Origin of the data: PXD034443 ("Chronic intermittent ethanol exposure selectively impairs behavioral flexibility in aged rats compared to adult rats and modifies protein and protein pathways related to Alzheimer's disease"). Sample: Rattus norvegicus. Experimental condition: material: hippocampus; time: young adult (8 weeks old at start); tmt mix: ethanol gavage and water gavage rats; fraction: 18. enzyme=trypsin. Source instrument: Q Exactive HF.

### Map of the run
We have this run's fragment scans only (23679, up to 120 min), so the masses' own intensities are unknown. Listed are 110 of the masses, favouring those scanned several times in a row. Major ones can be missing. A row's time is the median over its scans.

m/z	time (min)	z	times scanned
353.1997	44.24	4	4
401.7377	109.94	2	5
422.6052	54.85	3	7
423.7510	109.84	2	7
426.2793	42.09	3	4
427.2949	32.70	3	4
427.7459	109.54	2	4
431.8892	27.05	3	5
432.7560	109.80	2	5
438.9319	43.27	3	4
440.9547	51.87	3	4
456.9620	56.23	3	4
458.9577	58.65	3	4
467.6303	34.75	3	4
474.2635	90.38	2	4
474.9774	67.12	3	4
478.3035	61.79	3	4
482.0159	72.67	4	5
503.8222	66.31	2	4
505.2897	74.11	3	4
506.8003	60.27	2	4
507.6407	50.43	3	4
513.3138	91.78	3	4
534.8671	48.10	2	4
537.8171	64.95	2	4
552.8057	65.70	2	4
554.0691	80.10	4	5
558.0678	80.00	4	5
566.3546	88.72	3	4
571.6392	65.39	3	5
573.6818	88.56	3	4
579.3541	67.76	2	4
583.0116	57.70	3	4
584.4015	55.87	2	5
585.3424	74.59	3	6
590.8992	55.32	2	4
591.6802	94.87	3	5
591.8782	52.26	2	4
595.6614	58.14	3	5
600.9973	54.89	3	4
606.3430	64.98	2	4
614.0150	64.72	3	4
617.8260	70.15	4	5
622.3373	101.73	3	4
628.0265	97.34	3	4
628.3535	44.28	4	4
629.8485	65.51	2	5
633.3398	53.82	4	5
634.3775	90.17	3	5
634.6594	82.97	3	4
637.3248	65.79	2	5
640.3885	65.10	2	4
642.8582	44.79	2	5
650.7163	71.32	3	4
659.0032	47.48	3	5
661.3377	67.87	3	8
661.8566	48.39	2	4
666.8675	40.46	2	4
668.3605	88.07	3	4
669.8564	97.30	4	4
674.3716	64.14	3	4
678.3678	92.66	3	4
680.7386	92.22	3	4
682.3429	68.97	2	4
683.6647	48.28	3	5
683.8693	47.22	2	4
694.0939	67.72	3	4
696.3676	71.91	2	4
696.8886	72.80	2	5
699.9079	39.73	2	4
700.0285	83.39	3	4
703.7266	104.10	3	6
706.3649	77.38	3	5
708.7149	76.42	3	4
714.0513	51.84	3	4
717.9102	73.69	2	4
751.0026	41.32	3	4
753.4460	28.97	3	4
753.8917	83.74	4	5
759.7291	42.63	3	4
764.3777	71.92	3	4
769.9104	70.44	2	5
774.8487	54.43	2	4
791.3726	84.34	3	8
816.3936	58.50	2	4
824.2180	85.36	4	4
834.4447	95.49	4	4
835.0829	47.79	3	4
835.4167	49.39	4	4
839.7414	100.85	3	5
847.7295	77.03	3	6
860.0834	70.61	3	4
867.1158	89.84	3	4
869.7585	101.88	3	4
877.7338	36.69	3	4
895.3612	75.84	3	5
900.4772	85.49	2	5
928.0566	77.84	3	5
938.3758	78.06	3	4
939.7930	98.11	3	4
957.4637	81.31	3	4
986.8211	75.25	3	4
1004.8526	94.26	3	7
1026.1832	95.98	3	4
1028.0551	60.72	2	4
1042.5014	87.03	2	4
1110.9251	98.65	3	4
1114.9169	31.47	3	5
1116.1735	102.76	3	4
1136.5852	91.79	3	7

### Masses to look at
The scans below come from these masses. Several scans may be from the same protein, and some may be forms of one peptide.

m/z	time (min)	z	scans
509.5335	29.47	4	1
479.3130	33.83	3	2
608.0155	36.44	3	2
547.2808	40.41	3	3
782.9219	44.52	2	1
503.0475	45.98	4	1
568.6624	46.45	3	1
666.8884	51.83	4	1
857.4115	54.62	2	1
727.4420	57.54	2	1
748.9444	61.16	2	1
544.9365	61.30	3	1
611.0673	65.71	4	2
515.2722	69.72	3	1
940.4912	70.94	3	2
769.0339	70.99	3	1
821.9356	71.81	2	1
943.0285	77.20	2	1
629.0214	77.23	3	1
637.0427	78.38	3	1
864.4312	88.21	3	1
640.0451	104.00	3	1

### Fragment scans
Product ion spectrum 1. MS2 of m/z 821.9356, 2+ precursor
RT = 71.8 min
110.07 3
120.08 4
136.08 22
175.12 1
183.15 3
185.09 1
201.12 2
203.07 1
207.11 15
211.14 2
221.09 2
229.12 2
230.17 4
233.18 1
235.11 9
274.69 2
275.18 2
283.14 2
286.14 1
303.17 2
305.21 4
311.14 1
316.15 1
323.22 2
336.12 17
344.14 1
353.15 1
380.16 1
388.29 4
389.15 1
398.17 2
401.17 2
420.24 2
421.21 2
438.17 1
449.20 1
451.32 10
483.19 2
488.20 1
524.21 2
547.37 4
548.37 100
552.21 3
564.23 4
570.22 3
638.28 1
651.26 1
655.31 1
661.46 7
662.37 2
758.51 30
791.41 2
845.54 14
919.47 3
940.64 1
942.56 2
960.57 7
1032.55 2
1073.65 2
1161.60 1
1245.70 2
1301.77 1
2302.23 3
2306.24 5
Identified fragments: 120.08 [imm(F)] | 136.08 [imm(Y)] | 183.15 [int. PL-CO] | 185.09 [int. SP] | 201.12 [int. DL-CO] | 203.07 [int. DS] | 207.11 [a(2)] | 211.14 [int. PL] | 221.09 [int. YG] | 229.12 [int. DL] | 235.11 [b(2)] | 283.14 [int. FY-CO] | 286.14 [int. GDL] | 305.21 [cleaved tag] | 311.14 [int. FY] | 316.15 [int. LDS] | 336.12 [int. YGD] | 344.14 [int. DLD] | 380.16 [b(3)-H2O] | 398.17 [b(3)] | 401.17 [int. GDLD] | 449.20 [int. YGDL] | 451.32 [y(1)] | 483.19 [int. FYGD] | 548.37 [y(2)] | 552.21 [b(5)-H2O] | 570.22 [b(5)] | 661.46 [y(3)] | 758.51 [y(4)] | 845.54 [y(5)] | 942.56 [y(6)-H2O] | 960.57 [y(6)] | 1073.65 [y(7)] | 1245.70 [y(9)]
Candidate peptides:
1) SFYGDLDSPLPK[+304.2071] (99%)
Protein: MTCL family member 3 (Mtcl3, A0ABK0L8H3)

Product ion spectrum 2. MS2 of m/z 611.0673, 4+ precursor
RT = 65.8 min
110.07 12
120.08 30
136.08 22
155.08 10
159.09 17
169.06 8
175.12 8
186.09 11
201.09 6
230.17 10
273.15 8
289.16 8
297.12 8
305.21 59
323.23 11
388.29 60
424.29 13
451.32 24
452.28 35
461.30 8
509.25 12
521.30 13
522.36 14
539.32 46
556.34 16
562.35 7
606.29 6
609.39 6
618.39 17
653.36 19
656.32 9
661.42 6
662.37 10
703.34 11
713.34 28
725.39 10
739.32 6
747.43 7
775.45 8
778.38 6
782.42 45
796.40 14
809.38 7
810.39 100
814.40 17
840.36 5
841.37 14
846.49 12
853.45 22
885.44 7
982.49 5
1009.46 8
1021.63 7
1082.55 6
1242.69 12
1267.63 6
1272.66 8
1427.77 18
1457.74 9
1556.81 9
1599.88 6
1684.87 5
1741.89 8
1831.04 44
Identified fragments: 120.08 [imm(F)] | 136.08 [imm(Y)] | 155.08 [int. PG] | 159.09 [imm(W)] | 175.12 [y(1)] | 186.09 [int. GQ] | 201.09 [int. AE] | 289.16 [y(3)] | 305.21 [cleaved tag] | 424.29 [a(1)] | 452.28 [b(1)] | 509.25 [y(5)] | 521.30 [b(2)-H2O] | 539.32 [b(2)] | 618.39 [int. GQK[+304.2071]] | 656.32 [y(6)] | 713.34 [y(7)] | 747.43 [int. EGQK[+304.2071]] | 796.40 [b(4)-H2O] | 810.39 [y(8)] | 814.40 [b(4)] | 885.44 [b(5)] | 1242.69 [y(9)] | 1427.77 [y(11)] | 1556.81 [y(12)] | 1684.87 [y(14)]
Candidate peptides:
1) [+304.2071]-FSW[+31.9898]GAEGQK[+304.2071]PGFGYGGR (50%)
Protein: Myelin basic protein (Mbp, P02688), if the peptide is right

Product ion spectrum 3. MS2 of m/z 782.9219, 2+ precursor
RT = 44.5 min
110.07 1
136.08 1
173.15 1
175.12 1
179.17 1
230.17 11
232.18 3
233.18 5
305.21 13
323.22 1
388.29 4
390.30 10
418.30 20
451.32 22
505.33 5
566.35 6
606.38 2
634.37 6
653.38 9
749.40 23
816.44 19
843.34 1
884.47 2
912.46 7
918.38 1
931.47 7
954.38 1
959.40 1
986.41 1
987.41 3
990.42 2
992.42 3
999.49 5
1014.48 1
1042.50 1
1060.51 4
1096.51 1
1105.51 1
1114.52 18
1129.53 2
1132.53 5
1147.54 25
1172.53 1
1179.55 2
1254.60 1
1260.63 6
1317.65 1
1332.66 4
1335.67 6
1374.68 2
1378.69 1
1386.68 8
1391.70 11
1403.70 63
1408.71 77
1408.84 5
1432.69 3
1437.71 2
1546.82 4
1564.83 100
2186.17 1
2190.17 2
Identified fragments: 136.08 [imm(Y)] | 305.21 [cleaved tag] | 390.30 [a(1)] | 418.30 [b(1)] | 451.32 [y(1)] | 505.33 [b(2)] | 566.35 [y(2)] | 606.38 [a(3)] | 634.37 [b(3)] | 653.38 [y(3)] | 749.40 [b(4)] | 816.44 [y(4)] | 884.47 [a(5)] | 912.46 [b(5)] | 931.47 [y(5)] | 999.49 [b(6)] | 1042.50 [y(6)-H2O] | 1060.51 [y(6)] | 1096.51 [b(7)-H2O] | 1114.52 [b(7)] | 1129.53 [y(7)-H2O] | 1147.54 [y(7)] | 1564.83 [parent]
Candidate peptides:
1) [+304.2071]-ISEN[+0.9840]YSDK[+304.2071] (99%)
Protein: Electrogenic sodium bicarbonate cotransporter 1 (Slc4a4, Q9JI66)

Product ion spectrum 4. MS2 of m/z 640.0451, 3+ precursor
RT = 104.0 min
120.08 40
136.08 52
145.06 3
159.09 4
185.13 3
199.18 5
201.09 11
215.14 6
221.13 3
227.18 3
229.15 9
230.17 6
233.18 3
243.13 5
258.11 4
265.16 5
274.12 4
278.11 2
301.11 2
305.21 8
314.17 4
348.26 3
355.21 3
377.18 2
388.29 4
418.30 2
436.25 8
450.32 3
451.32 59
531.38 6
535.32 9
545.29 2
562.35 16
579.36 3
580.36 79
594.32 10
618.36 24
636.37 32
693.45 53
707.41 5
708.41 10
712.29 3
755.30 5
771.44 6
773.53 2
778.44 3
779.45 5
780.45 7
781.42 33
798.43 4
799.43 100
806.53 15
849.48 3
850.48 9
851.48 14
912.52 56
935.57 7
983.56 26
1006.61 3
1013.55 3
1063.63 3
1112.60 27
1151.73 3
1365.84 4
Identified fragments: 136.08 [imm(Y)] | 185.13 [int. LA] | 199.18 [int. LL-CO] | 201.09 [int. AE] | 215.14 [int. EL-CO] | 227.18 [int. LL] | 243.13 [int. EL] | 305.21 [cleaved tag] | 314.17 [int. LAE] | 436.25 [b(1)] | 451.32 [y(1)] | 535.32 [b(2)] | 562.35 [y(2)-H2O] | 580.36 [y(2)] | 618.36 [b(3)-H2O] | 636.37 [b(3)] | 693.45 [y(3)] | 771.44 [a(4)] | 781.42 [b(4)-H2O] | 799.43 [b(4)] | 806.53 [y(4)] | 912.52 [b(5)] | 935.57 [y(5)] | 983.56 [b(6)] | 1006.61 [y(6)] | 1112.60 [b(7)]
Candidate peptides:
1) [+304.2071]-MVTYLAELLEK[+304.2071] (99%)
Protein: FRY microtubule binding protein (Fry, A0A096MKB4)

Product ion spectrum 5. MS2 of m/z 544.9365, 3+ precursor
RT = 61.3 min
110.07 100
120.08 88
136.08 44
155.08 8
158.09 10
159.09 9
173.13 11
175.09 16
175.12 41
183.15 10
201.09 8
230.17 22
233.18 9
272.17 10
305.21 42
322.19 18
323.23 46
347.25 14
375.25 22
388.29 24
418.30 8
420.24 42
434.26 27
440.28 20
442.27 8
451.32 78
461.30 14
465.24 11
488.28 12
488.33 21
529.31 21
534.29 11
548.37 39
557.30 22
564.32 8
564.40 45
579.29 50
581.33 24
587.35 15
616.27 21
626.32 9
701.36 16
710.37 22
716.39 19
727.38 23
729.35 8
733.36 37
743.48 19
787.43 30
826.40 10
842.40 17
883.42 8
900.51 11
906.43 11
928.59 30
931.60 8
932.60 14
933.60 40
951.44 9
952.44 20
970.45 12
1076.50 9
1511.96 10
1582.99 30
Identified fragments: 110.07 [imm(H)] | 120.08 [imm(F)] | 136.08 [imm(Y)] | 158.09 [y(1)-NH3] | 175.12 [y(1)] | 305.21 [cleaved tag] | 322.19 [y(2)] | 420.24 [b(1)] | 529.31 [a(2)] | 557.30 [b(2)] | 564.32 [y(4)] | 626.32 [b(3)-H2O] | 727.38 [y(5)] | 842.40 [y(6)] | 906.43 [b(5)] | 1076.50 [y(8)]
Candidate peptides:
1) [+304.2071]-DHSFDYLEFR (99%)
Protein: Electrogenic sodium bicarbonate cotransporter 1 (Slc4a4, Q9JI66)

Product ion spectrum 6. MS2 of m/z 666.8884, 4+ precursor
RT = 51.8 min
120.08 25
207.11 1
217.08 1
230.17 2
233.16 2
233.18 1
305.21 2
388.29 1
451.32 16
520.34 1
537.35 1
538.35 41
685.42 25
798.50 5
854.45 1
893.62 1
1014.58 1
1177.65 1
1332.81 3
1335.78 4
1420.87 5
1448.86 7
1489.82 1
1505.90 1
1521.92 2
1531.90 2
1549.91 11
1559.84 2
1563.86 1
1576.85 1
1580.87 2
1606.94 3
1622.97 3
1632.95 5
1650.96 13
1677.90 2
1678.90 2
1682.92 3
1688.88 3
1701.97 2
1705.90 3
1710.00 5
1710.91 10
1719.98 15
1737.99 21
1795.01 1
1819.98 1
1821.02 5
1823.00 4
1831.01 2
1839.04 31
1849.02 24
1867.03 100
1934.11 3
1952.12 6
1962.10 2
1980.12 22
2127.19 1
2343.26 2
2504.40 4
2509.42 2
Identified fragments: 120.08 [imm(F)] | 217.08 [int. SE] | 305.21 [cleaved tag] | 451.32 [y(1)] | 520.34 [y(2)-H2O] | 538.35 [y(2)] | 685.42 [y(3)] | 798.50 [y(4)] | 893.62 [b(2)] | 1014.58 [y(6)] | 1335.78 [b(6)] | 1420.87 [a(7)] | 1448.86 [b(7)] | 1521.92 [a(8)] | 1531.90 [b(8)-H2O] | 1549.91 [b(8)] | 1622.97 [a(9)] | 1632.95 [b(9)-H2O] | 1650.96 [b(9)] | 1710.00 [a(10)] | 1719.98 [b(10)-H2O] | 1737.99 [b(10)] | 1839.04 [a(11)] | 1849.02 [b(11)-H2O] | 1867.03 [b(11)] | 1952.12 [a(12)] | 1962.10 [b(12)-H2O] | 1980.12 [b(12)] | 2127.19 [b(13)]
Candidate peptides:
1) [+304.2071]-RK[+304.2071]PGQC[+57.0215]ITTSELFSK[+304.2071] (99%)
Protein: P2X purinoceptor 7 (P2rx7, Q64663)

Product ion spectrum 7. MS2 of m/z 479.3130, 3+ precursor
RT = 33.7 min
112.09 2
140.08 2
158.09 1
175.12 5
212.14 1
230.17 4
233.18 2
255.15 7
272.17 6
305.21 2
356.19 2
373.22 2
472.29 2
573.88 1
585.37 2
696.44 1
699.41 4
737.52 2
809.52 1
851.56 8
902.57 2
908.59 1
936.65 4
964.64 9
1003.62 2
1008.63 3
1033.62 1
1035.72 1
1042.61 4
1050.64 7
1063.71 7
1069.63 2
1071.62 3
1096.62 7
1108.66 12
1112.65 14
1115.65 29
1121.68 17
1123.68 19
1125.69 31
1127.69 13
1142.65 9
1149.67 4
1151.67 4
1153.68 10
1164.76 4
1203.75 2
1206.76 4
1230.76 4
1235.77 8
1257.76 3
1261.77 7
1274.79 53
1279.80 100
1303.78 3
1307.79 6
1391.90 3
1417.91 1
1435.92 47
Identified fragments: 112.09 [imm(R-NH3)] | 158.09 [y(1)-NH3] | 175.12 [y(1)] | 255.15 [y(2)-NH3] | 272.17 [y(2)] | 305.21 [cleaved tag] | 356.19 [y(3)-NH3] | 373.22 [y(3)] | 472.29 [y(4)] | 573.88 [b(5)-H2O++] | 585.37 [y(5)] | 699.41 [y(6)] | 737.52 [b(1)] | 851.56 [b(2)] | 936.65 [a(3)] | 964.64 [b(3)] | 1035.72 [a(4)] | 1063.71 [b(4)] | 1164.76 [b(5)] | 1435.92 [parent]
Candidate peptides:
1) [+304.2071]-K[+304.2071]NIVTPR (90%)
Protein: Myelin basic protein (Mbp, P02688)

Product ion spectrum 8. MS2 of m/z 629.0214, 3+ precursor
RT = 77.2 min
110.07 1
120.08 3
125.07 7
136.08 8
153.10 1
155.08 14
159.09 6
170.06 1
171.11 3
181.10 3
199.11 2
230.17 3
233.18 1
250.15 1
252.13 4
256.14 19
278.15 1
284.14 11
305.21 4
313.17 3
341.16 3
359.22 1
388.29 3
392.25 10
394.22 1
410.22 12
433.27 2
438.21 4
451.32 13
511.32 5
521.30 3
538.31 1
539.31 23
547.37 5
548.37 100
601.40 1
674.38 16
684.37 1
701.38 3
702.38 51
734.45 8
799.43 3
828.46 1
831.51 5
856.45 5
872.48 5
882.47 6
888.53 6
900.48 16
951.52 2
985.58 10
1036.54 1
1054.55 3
Identified fragments: 120.08 [imm(F)] | 136.08 [imm(Y)] | 155.08 [int. PG] | 159.09 [imm(W)] | 171.11 [int. PT-CO] | 181.10 [int. PT-H2O] | 199.11 [int. PT] | 252.13 [int. PGP] | 256.14 [int. PW-CO] | 284.14 [int. PW] | 305.21 [cleaved tag] | 341.16 [int. GPW] | 359.22 [y(3)-NH3++] | 392.25 [b(1)] | 438.21 [int. PGPW] | 451.32 [y(1)] | 511.32 [a(2)] | 521.30 [b(2)-H2O] | 539.31 [b(2)] | 548.37 [y(2)] | 674.38 [a(3)] | 684.37 [b(3)-H2O] | 702.38 [b(3)] | 734.45 [y(3)] | 799.43 [b(4)] | 831.51 [y(4)] | 872.48 [a(5)] | 882.47 [b(5)-H2O] | 888.53 [y(5)] | 900.48 [b(5)] | 985.58 [y(6)] | 1036.54 [b(7)-H2O] | 1054.55 [b(7)]
Candidate peptides:
1) [+304.2071]-SFYPTPGPWPK[+304.2071] (99%)
Protein: MTCL family member 3 (Mtcl3, A0ABK0L8H3)

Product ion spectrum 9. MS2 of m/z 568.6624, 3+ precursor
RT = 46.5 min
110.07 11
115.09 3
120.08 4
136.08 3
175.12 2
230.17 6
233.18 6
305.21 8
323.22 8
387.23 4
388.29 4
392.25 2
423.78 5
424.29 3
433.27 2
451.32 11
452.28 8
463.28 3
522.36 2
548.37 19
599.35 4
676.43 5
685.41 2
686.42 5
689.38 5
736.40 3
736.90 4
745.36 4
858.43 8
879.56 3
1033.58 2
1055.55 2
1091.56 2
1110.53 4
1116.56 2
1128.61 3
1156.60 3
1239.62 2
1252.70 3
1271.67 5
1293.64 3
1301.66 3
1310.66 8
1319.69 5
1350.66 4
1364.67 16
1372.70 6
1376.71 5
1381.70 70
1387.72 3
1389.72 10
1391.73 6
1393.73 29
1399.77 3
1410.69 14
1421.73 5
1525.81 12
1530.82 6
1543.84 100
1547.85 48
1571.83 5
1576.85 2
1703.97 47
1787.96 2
Identified fragments: 120.08 [imm(F)] | 305.21 [cleaved tag] | 423.78 [y(5)++] | 424.29 [a(1)] | 451.32 [y(1)] | 452.28 [b(1)] | 548.37 [y(2)] | 599.35 [b(2)] | 676.43 [y(4)] | 858.43 [b(5)] | 1128.61 [a(8)] | 1156.60 [b(8)] | 1252.70 [y(9)] | 1703.97 [parent]
Candidate peptides:
1) [+304.2071]-FFSGDR[+14.0157]GAPK[+304.2071] (40%)
Protein: Myelin basic protein (Mbp, P02688), if the peptide is right

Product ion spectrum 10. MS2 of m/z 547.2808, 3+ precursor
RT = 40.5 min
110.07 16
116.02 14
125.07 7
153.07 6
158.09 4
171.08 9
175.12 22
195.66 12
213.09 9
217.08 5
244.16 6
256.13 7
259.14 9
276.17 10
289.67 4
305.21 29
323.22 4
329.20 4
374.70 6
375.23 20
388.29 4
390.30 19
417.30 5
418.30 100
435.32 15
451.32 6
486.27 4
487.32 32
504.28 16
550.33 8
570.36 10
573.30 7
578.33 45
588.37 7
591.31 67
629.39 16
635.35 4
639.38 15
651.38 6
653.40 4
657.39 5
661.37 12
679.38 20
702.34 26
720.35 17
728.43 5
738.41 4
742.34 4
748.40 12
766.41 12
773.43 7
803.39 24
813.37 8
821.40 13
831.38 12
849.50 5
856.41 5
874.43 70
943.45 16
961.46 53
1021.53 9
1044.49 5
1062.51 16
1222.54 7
Identified fragments: no assignments
Candidate peptides: no peptide assigned

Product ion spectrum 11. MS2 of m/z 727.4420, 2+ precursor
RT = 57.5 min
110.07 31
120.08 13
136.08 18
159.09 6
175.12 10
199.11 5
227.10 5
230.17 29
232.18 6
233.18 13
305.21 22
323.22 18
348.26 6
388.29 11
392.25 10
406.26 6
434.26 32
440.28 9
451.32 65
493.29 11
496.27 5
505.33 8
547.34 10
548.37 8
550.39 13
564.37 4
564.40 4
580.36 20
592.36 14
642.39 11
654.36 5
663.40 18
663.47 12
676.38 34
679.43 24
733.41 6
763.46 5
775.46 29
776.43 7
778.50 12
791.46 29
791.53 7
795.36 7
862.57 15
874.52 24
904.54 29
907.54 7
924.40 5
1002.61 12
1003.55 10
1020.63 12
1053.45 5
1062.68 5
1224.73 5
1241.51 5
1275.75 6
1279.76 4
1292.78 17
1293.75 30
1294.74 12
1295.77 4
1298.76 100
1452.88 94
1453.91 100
Identified fragments: 305.21 [cleaved tag] | 406.26 [a(1)] | 434.26 [b(1)] | 451.32 [y(1)] | 547.34 [b(2)] | 580.36 [y(2)] | 676.38 [b(3)] | 679.43 [y(3)] | 775.46 [b(4)] | 778.50 [y(4)] | 874.52 [b(5)] | 907.54 [y(5)] | 1002.61 [y(6)-H2O] | 1003.55 [b(6)] | 1020.63 [y(6)]
Candidate peptides:
1) [+304.2071]-ELEVVEK[+304.2071] (99%)
Protein: a variant or close relative of MTCL family member 3 (Mtcl3, A0ABK0L8H3)

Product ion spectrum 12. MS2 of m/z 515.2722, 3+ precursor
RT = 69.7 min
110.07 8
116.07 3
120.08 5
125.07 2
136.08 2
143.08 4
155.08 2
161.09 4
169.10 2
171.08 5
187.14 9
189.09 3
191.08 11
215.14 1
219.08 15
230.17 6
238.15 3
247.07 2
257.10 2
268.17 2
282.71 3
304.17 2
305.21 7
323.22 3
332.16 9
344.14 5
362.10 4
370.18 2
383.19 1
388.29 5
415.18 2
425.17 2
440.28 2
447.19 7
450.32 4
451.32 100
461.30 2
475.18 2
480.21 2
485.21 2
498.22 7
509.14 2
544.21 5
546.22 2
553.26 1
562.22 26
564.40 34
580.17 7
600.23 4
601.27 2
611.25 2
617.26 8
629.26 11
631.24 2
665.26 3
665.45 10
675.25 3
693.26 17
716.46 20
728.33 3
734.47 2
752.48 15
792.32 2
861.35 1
Identified fragments: 155.08 [b(2)-CH4SO] | 161.09 [int. ST-CO] | 171.08 [int. ST-H2O] | 187.14 [int. TL-CO] | 189.09 [int. ST] | 191.08 [a(2)] | 215.14 [int. TL] | 219.08 [b(2)] | 247.07 [int. DM] | 268.17 [b(3)-CH4SO] | 282.71 [y(2)++] | 304.17 [a(3)] | 305.21 [cleaved tag] | 332.16 [b(3)] | 344.14 [int. LDD] | 362.10 [int. DDM] | 383.19 [b(4)-CH4SO] | 415.18 [int. ALDD] | 447.19 [b(4)] | 451.32 [y(1)] | 475.18 [int. LDDM] | 498.22 [b(5)-CH4SO] | 544.21 [b(5)-H2O] | 562.22 [b(5)] | 564.40 [y(2)] | 629.26 [b(6)-CH4SO] | 665.26 [a(6)] | 665.45 [y(3)] | 675.25 [b(6)-H2O] | 693.26 [b(6)] | 728.33 [b(7)-CH4SO] | 734.47 [y(4)-H2O] | 752.48 [y(4)] | 792.32 [b(7)] | 861.35 [b(8)-H2O]
Candidate peptides:
1) M[+15.9949]ALDDMVSTLK[+304.2071] (99%)
Protein: T-complex protein 1 subunit gamma (Cct3, Q6P502)

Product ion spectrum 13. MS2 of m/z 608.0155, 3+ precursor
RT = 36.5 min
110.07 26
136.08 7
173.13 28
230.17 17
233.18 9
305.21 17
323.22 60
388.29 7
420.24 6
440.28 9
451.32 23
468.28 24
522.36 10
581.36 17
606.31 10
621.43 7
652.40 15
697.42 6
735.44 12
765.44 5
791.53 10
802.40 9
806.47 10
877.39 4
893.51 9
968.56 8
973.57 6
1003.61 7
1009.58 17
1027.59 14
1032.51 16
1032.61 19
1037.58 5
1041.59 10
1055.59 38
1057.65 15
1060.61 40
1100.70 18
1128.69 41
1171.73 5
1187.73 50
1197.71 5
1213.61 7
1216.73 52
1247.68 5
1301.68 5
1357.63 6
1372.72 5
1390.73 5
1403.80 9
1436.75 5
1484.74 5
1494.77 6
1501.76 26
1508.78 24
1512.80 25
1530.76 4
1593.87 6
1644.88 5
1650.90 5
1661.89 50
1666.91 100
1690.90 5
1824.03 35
Identified fragments: 305.21 [cleaved tag] | 420.24 [b(1)] | 451.32 [y(1)] | 522.36 [y(2)] | 606.31 [b(3)] | 621.43 [y(3)] | 791.53 [y(5)] | 802.40 [b(5)-NH3] | 1003.61 [y(7)] | 1216.73 [y(9)]
Candidate peptides:
1) [+304.2071]-DAN[+0.9840]GRPDAVVAK[+304.2071] (85%)
Protein: Ubiquitin carboxyl-terminal hydrolase 4 (Usp4, B2GUZ1)

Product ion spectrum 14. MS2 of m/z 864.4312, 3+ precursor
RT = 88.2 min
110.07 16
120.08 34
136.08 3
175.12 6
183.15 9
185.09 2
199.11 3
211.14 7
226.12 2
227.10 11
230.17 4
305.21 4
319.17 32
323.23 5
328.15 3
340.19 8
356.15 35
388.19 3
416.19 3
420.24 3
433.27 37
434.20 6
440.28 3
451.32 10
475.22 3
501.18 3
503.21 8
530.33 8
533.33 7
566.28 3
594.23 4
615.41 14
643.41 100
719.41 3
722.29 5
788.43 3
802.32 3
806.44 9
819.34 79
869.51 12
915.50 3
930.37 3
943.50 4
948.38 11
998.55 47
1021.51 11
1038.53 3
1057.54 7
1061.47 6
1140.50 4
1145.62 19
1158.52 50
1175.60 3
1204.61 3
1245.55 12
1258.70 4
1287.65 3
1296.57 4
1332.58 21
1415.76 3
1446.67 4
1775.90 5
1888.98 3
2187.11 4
Identified fragments: 120.08 [imm(F)] | 175.12 [y(1)] | 183.15 [int. PL-CO] | 185.09 [int. SP] | 199.11 [int. PE-CO] | 211.14 [int. PL] | 226.12 [int. PGA] | 227.10 [int. PE] | 305.21 [cleaved tag] | 319.17 [y(3)] | 340.19 [int. LPE] | 356.15 [int. PEE] | 416.19 [y(4)-H2O] | 433.27 [b(1)] | 434.20 [y(4)] | 501.18 [int. PGAC[+57.0215]N[+0.9840]] | 503.21 [int. PEEF] | 530.33 [b(2)] | 566.28 [int. PLPEE] | 594.23 [y(5)] | 615.41 [a(3)] | 643.41 [b(3)] | 722.29 [y(7)] | 802.32 [y(8)-NH3] | 819.34 [y(8)] | 869.51 [b(5)] | 930.37 [y(9)-H2O] | 948.38 [y(9)] | 998.55 [b(6)] | 1061.47 [y(10)] | 1140.50 [y(11)-H2O] | 1145.62 [b(7)] | 1158.52 [y(11)] | 1245.55 [y(12)] | 1258.70 [b(8)] | 1332.58 [y(13)]
Candidate peptides:
1) [+304.2071]-QPLPEEFLSSPLEPGAC[+57.0215]N[+0.9840]GSR selected as M+1 (85%)
Protein: Ubiquitin carboxyl-terminal hydrolase 4 (Usp4, B2GUZ1)

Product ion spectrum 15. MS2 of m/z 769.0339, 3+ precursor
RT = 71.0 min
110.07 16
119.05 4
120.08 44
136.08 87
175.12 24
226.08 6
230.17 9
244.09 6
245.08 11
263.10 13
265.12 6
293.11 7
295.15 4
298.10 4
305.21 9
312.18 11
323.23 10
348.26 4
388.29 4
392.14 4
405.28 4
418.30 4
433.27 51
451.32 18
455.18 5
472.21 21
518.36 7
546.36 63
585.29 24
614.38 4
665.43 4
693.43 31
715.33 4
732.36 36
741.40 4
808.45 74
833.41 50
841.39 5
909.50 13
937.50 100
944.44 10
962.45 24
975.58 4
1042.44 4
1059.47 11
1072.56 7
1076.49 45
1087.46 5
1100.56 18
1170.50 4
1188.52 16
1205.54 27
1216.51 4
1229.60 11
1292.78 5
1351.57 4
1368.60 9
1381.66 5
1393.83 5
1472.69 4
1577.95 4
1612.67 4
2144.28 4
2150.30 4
Identified fragments: 110.07 [imm(H)] | 120.08 [imm(F)] | 136.08 [imm(Y)] | 175.12 [y(1)] | 226.08 [int. EN-H2O] | 244.09 [int. EN] | 245.08 [int. DE] | 263.10 [int. FD] | 265.12 [int. EY-CO] | 293.11 [int. EY] | 295.15 [y(2)-NH3] | 298.10 [int. C[+57.0215]H] | 305.21 [cleaved tag] | 312.18 [y(2)] | 392.14 [int. FDE] | 405.28 [a(1)] | 433.27 [b(1)] | 455.18 [y(3)-NH3] | 472.21 [y(3)] | 518.36 [a(2)] | 546.36 [b(2)] | 585.29 [y(4)] | 665.43 [a(3)] | 693.43 [b(3)] | 715.33 [y(5)-NH3] | 732.36 [y(5)] | 808.45 [b(4)] | 833.41 [y(6)] | 909.50 [a(5)] | 937.50 [b(5)] | 944.44 [y(7)-H2O] | 962.45 [y(7)] | 1059.47 [y(8)-NH3] | 1072.56 [a(6)] | 1076.49 [y(8)] | 1100.56 [b(6)] | 1188.52 [y(9)-NH3] | 1205.54 [y(9)] | 1229.60 [b(7)] | 1351.57 [y(10)-NH3] | 1368.60 [y(10)] | 1472.69 [b(9)] | 1612.67 [y(12)]
Candidate peptides:
1) [+304.2071]-QIFDEYENETFLC[+57.0215]HR (99%)
Protein: MOB-like protein phocein (Mob4, Q9QYW3)

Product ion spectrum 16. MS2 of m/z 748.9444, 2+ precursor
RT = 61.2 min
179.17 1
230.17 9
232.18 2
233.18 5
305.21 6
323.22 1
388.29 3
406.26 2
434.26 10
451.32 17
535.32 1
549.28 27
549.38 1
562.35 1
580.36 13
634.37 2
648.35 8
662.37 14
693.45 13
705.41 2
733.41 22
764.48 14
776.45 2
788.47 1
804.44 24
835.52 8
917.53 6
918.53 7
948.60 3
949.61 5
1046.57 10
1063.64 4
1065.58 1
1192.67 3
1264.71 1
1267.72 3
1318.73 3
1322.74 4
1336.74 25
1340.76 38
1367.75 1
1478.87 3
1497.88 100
Identified fragments: 305.21 [cleaved tag] | 406.26 [a(1)] | 434.26 [b(1)] | 451.32 [y(1)] | 549.28 [b(2)] | 562.35 [y(2)-H2O] | 580.36 [y(2)] | 634.37 [a(3)] | 662.37 [b(3)] | 693.45 [y(3)] | 705.41 [a(4)] | 733.41 [b(4)] | 764.48 [y(4)] | 776.45 [a(5)] | 804.44 [b(5)] | 835.52 [y(5)] | 917.53 [b(6)] | 948.60 [y(6)] | 1046.57 [b(7)] | 1063.64 [y(7)]
Candidate peptides:
1) [+304.2071]-EDLAALEK[+304.2071] (99%)
Protein: Tubulin alpha-3 chain (Tuba3a, Q68FR8) (or a close relative)

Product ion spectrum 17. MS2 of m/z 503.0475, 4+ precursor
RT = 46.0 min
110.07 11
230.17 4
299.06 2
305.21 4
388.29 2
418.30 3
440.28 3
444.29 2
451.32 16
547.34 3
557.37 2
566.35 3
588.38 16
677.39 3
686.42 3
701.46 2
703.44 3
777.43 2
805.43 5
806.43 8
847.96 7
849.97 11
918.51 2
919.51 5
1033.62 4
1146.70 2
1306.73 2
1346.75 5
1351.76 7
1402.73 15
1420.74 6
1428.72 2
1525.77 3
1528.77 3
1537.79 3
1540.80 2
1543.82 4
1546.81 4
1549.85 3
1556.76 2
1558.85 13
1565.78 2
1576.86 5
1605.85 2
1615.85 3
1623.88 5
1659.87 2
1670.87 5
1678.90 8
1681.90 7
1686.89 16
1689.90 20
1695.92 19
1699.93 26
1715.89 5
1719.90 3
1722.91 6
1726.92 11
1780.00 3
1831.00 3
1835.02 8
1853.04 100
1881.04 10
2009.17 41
Identified fragments: 305.21 [cleaved tag] | 451.32 [y(1)] | 557.37 [b(2)-NH3] | 566.35 [y(2)] | 686.42 [b(3)-NH3] | 703.44 [b(3)] | 1306.73 [y(8)] | 1558.85 [b(10)] | 2009.17 [parent]
Candidate peptides:
1) [+304.2071]-RLEWLAQIEDK[+304.2071] (55%)
Protein: Ig-like domain-containing protein (A0ABK0M355), if the peptide is right

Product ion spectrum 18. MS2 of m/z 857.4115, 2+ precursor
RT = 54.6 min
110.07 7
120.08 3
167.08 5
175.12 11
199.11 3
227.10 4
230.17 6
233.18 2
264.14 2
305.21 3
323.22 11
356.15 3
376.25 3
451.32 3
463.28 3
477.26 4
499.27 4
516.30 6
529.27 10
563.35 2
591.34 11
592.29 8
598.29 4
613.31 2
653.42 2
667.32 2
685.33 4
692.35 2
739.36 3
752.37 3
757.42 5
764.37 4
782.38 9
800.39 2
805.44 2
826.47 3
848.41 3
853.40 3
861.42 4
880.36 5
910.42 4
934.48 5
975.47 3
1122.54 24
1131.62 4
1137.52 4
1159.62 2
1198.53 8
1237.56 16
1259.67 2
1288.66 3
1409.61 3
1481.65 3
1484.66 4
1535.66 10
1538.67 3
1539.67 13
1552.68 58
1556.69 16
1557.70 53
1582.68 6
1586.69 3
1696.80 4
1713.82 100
Identified fragments: 120.08 [imm(F)] | 175.12 [y(1)] | 305.21 [cleaved tag] | 477.26 [b(2)] | 499.27 [y(4)-NH3] | 516.30 [y(4)] | 592.29 [b(3)] | 613.31 [y(5)-NH3] | 739.36 [b(4)] | 848.41 [parent-H2O++] | 853.40 [b(5)] | 861.42 [y(8)] | 910.42 [b(6)] | 975.47 [y(9)] | 1122.54 [y(10)] | 1198.53 [b(9)] | 1237.56 [y(11)] | 1713.82 [parent]
Candidate peptides:
1) [+304.2071]-GDDFNGSSNPLMR (99%)
Protein: MTCL family member 3 (Mtcl3, A0ABK0L8H3)

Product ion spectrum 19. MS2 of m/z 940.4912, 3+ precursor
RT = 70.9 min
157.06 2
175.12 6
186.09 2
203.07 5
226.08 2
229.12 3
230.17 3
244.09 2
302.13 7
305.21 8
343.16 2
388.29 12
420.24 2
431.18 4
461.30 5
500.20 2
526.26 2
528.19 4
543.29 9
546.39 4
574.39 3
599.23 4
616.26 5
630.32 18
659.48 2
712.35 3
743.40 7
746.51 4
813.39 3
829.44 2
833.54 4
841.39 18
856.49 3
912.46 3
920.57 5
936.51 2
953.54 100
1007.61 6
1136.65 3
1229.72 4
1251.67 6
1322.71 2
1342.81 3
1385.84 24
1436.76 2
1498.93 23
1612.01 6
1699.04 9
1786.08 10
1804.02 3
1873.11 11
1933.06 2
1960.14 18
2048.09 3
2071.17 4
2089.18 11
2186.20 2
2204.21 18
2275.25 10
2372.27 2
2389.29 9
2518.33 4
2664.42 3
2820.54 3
Identified fragments: 175.12 [y(1)] | 186.09 [int. NA] | 203.07 [b(2)] | 226.08 [int. EN-H2O] | 229.12 [int. VE] | 244.09 [int. EN] | 302.13 [b(3)] | 305.21 [cleaved tag] | 343.16 [int. VEN] | 431.18 [b(4)] | 526.26 [y(5)-NH3] | 528.19 [b(5)-NH3] | 543.29 [y(5)] | 546.39 [int. LK[+304.2071]] | 599.23 [b(6)-NH3] | 616.26 [b(6)] | 630.32 [y(6)] | 659.48 [int. ILK[+304.2071]] | 743.40 [y(7)] | 746.51 [int. SILK[+304.2071]] | 856.49 [y(8)] | 936.51 [y(9)-NH3] | 953.54 [y(9)] | 1385.84 [y(10)] | 1498.93 [y(11)] | 1612.01 [y(12)] | 1699.04 [y(13)] | 1786.08 [y(14)] | 1873.11 [y(15)] | 1960.14 [y(16)] | 2071.17 [y(17)-H2O] | 2089.18 [y(17)] | 2186.20 [y(18)-H2O] | 2204.21 [y(18)] | 2275.25 [y(19)] | 2372.27 [y(20)-NH3] | 2389.29 [y(20)] | 2518.33 [y(21)]
Candidate peptides:
1) SDVENADESSSSILK[+304.2071]PLISPAAER (99%)
Protein: Electrogenic sodium bicarbonate cotransporter 1 (Slc4a4, Q9JI66)

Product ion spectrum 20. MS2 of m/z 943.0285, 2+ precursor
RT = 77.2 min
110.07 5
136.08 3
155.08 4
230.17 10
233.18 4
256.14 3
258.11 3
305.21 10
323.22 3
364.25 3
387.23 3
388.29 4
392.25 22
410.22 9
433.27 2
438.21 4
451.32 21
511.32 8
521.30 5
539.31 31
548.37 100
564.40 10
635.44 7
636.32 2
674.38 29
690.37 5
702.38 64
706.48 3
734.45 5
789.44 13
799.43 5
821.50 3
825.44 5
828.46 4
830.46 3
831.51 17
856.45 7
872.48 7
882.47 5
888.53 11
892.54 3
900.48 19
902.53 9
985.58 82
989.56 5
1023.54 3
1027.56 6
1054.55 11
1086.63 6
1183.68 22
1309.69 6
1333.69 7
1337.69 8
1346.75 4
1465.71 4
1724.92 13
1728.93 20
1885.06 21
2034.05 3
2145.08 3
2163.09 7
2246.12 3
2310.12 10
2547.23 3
Same neutral mass as scan 8, in a different charge state and at about the same time. Recurring here: that scan's b(5), b(7), y(1), y(2), y(3), y(4), y(5) and y(6).
Identified fragments: 136.08 [imm(Y)] | 155.08 [int. PG] | 305.21 [cleaved tag] | 364.25 [a(1)] | 392.25 [b(1)] | 438.21 [int. PGPW] | 451.32 [y(1)] | 511.32 [a(2)] | 521.30 [b(2)-H2O] | 539.31 [b(2)] | 548.37 [y(2)] | 636.32 [int. PTPGPW] | 674.38 [a(3)] | 702.38 [b(3)] | 734.45 [y(3)] | 799.43 [b(4)] | 831.51 [y(4)] | 872.48 [a(5)] | 882.47 [b(5)-H2O] | 888.53 [y(5)] | 900.48 [b(5)] | 985.58 [y(6)] | 1054.55 [b(7)] | 1086.63 [y(7)] | 1183.68 [y(8)] | 1309.69 [a(9)] | 1337.69 [b(9)] | 1346.75 [y(9)] | 1885.06 [parent]
Candidate peptides:
1) [+304.2071]-SFYPTPGPWPK[+304.2071] (99%)
Protein: MTCL family member 3 (Mtcl3, A0ABK0L8H3)

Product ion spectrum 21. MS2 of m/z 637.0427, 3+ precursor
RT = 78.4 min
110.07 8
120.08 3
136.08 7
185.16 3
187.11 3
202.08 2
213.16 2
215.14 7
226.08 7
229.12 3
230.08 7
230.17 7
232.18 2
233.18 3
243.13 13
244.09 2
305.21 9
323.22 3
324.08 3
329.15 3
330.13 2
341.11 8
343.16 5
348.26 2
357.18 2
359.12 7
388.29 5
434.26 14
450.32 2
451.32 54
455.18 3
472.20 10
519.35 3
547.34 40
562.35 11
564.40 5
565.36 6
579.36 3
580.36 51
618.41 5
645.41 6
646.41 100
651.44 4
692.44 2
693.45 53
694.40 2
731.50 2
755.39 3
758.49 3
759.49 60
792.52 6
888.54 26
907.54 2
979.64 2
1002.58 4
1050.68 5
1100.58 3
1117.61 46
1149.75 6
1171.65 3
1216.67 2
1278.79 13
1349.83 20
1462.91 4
Identified fragments: 185.16 [int. IV-CO] | 202.08 [int. ND-CO] | 213.16 [int. IV] | 215.14 [int. LE-CO] | 226.08 [int. EN-H2O] | 230.08 [int. ND] | 243.13 [int. LE] | 244.09 [int. EN] | 305.21 [cleaved tag] | 329.15 [int. NDV] | 341.11 [int. END-H2O] | 357.18 [int. LEN] | 359.12 [int. END] | 434.26 [b(1)] | 451.32 [y(1)] | 472.20 [int. LEND] | 519.35 [a(2)] | 547.34 [b(2)] | 562.35 [y(2)-H2O] | 580.36 [y(2)] | 618.41 [a(3)] | 646.41 [b(3)] | 693.45 [y(3)] | 731.50 [a(4)] | 759.49 [b(4)] | 792.52 [y(4)] | 888.54 [b(5)] | 907.54 [y(5)] | 1002.58 [b(6)] | 1100.58 [b(7)-NH3] | 1117.61 [b(7)] | 1216.67 [b(8)]
Candidate peptides:
1) [+304.2071]-EIVLENDVLEK[+304.2071] (99%)
Protein: E3 ubiquitin-protein ligase listerin (Ltn1, F1M9Q3)

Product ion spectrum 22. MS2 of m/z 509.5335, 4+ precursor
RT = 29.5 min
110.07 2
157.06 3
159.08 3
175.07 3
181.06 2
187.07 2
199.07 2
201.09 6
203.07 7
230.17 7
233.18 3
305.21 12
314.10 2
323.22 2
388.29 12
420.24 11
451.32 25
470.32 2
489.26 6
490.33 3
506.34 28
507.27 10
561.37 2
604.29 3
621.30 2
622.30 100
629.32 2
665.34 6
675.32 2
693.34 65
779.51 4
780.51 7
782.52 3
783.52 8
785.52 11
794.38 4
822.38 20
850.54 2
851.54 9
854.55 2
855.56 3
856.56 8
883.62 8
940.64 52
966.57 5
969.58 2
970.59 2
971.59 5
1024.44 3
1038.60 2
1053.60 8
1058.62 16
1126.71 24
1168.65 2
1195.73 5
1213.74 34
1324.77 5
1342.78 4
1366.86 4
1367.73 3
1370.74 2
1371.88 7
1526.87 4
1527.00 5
Identified fragments: 159.08 [int. DA-CO] | 175.07 [int. SD-CO] | 187.07 [int. DA] | 201.09 [int. AE] | 203.07 [int. SD] | 305.21 [cleaved tag] | 420.24 [b(1)] | 451.32 [y(1)] | 489.26 [b(2)-H2O] | 490.33 [int. GK[+304.2071]] | 506.34 [y(4)++] | 507.27 [b(2)] | 561.37 [int. AGK[+304.2071]] | 604.29 [b(3)-H2O] | 622.30 [b(3)] | 665.34 [a(4)] | 675.32 [b(4)-H2O] | 693.34 [b(4)] | 794.38 [a(5)] | 822.38 [b(5)] | 883.62 [y(2)] | 940.64 [y(3)] | 1024.44 [b(7)] | 1126.71 [y(5)] | 1195.73 [y(6)-H2O] | 1213.74 [y(6)] | 1324.77 [y(7)-H2O] | 1342.78 [y(7)]
Candidate peptides:
1) [+304.2071]-DSDAESDAGK[+304.2071]K[+304.2071] (99%)
Protein: MTCL family member 3 (Mtcl3, A0ABK0L8H3)

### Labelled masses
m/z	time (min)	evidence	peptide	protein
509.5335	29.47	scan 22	[+304.2071]-DSDAESDAGK[+304.2071]K[+304.2071]	Mtcl3
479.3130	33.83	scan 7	[+304.2071]-K[+304.2071]NIVTPR	Mbp
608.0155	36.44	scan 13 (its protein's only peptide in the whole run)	[+304.2071]-DAN[+0.9840]GRPDAVVAK[+304.2071]	Usp4 (rests on one peptide)
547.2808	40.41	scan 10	unassigned	-
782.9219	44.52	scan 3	[+304.2071]-ISEN[+0.9840]YSDK[+304.2071]	Slc4a4
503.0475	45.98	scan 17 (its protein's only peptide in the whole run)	[+304.2071]-RLEWLAQIEDK[+304.2071] (uncertain)	Ig-like domain-containing protein (A0ABK0M355), if the peptide is right (rests on one peptide)
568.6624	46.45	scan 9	[+304.2071]-FFSGDR[+14.0157]GAPK[+304.2071] (only a guess)	Mbp, if the peptide is right
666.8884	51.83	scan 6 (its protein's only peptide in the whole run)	[+304.2071]-RK[+304.2071]PGQC[+57.0215]ITTSELFSK[+304.2071]	P2rx7 (rests on one peptide)
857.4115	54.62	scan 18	[+304.2071]-GDDFNGSSNPLMR	Mtcl3
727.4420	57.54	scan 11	[+304.2071]-ELEVVEK[+304.2071]	a variant or close relative of Mtcl3
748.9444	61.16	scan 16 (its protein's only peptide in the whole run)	[+304.2071]-EDLAALEK[+304.2071]	Tuba3a (or a close relative) (rests on one peptide)
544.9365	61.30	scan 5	[+304.2071]-DHSFDYLEFR	Slc4a4
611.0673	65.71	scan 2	[+304.2071]-FSW[+31.9898]GAEGQK[+304.2071]PGFGYGGR (uncertain)	Mbp, if the peptide is right
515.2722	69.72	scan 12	M[+15.9949]ALDDMVSTLK[+304.2071]	Cct3
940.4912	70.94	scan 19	SDVENADESSSSILK[+304.2071]PLISPAAER	Slc4a4
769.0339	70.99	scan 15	[+304.2071]-QIFDEYENETFLC[+57.0215]HR	Mob4
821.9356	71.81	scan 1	SFYGDLDSPLPK[+304.2071]	Mtcl3
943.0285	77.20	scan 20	[+304.2071]-SFYPTPGPWPK[+304.2071]	Mtcl3
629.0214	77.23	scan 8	[+304.2071]-SFYPTPGPWPK[+304.2071]	Mtcl3
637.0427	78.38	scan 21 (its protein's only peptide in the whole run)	[+304.2071]-EIVLENDVLEK[+304.2071]	Ltn1 (rests on one peptide)
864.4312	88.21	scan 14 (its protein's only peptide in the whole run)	[+304.2071]-QPLPEEFLSSPLEPGAC[+57.0215]N[+0.9840]GSR selected as M+1	Usp4 (rests on one peptide)
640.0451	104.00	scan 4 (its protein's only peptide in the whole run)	[+304.2071]-MVTYLAELLEK[+304.2071]	Fry (rests on one peptide)

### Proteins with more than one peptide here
- Scans 1, 8, 11, 18, 20 and 22: 5 peptides of MTCL family member 3 (Mtcl3, A0ABK0L8H3) or of its close relatives.
- Scans 3, 5 and 19: 3 peptides of Electrogenic sodium bicarbonate cotransporter 1 (Slc4a4, Q9JI66). These scans cover residues 60-91 and 545-554 of its 1079 residues.
- Scans 13 and 14: 2 peptides of Ubiquitin carboxyl-terminal hydrolase 4 (Usp4, B2GUZ1). These scans cover residues 422-433 and 633-653 of its 961 residues.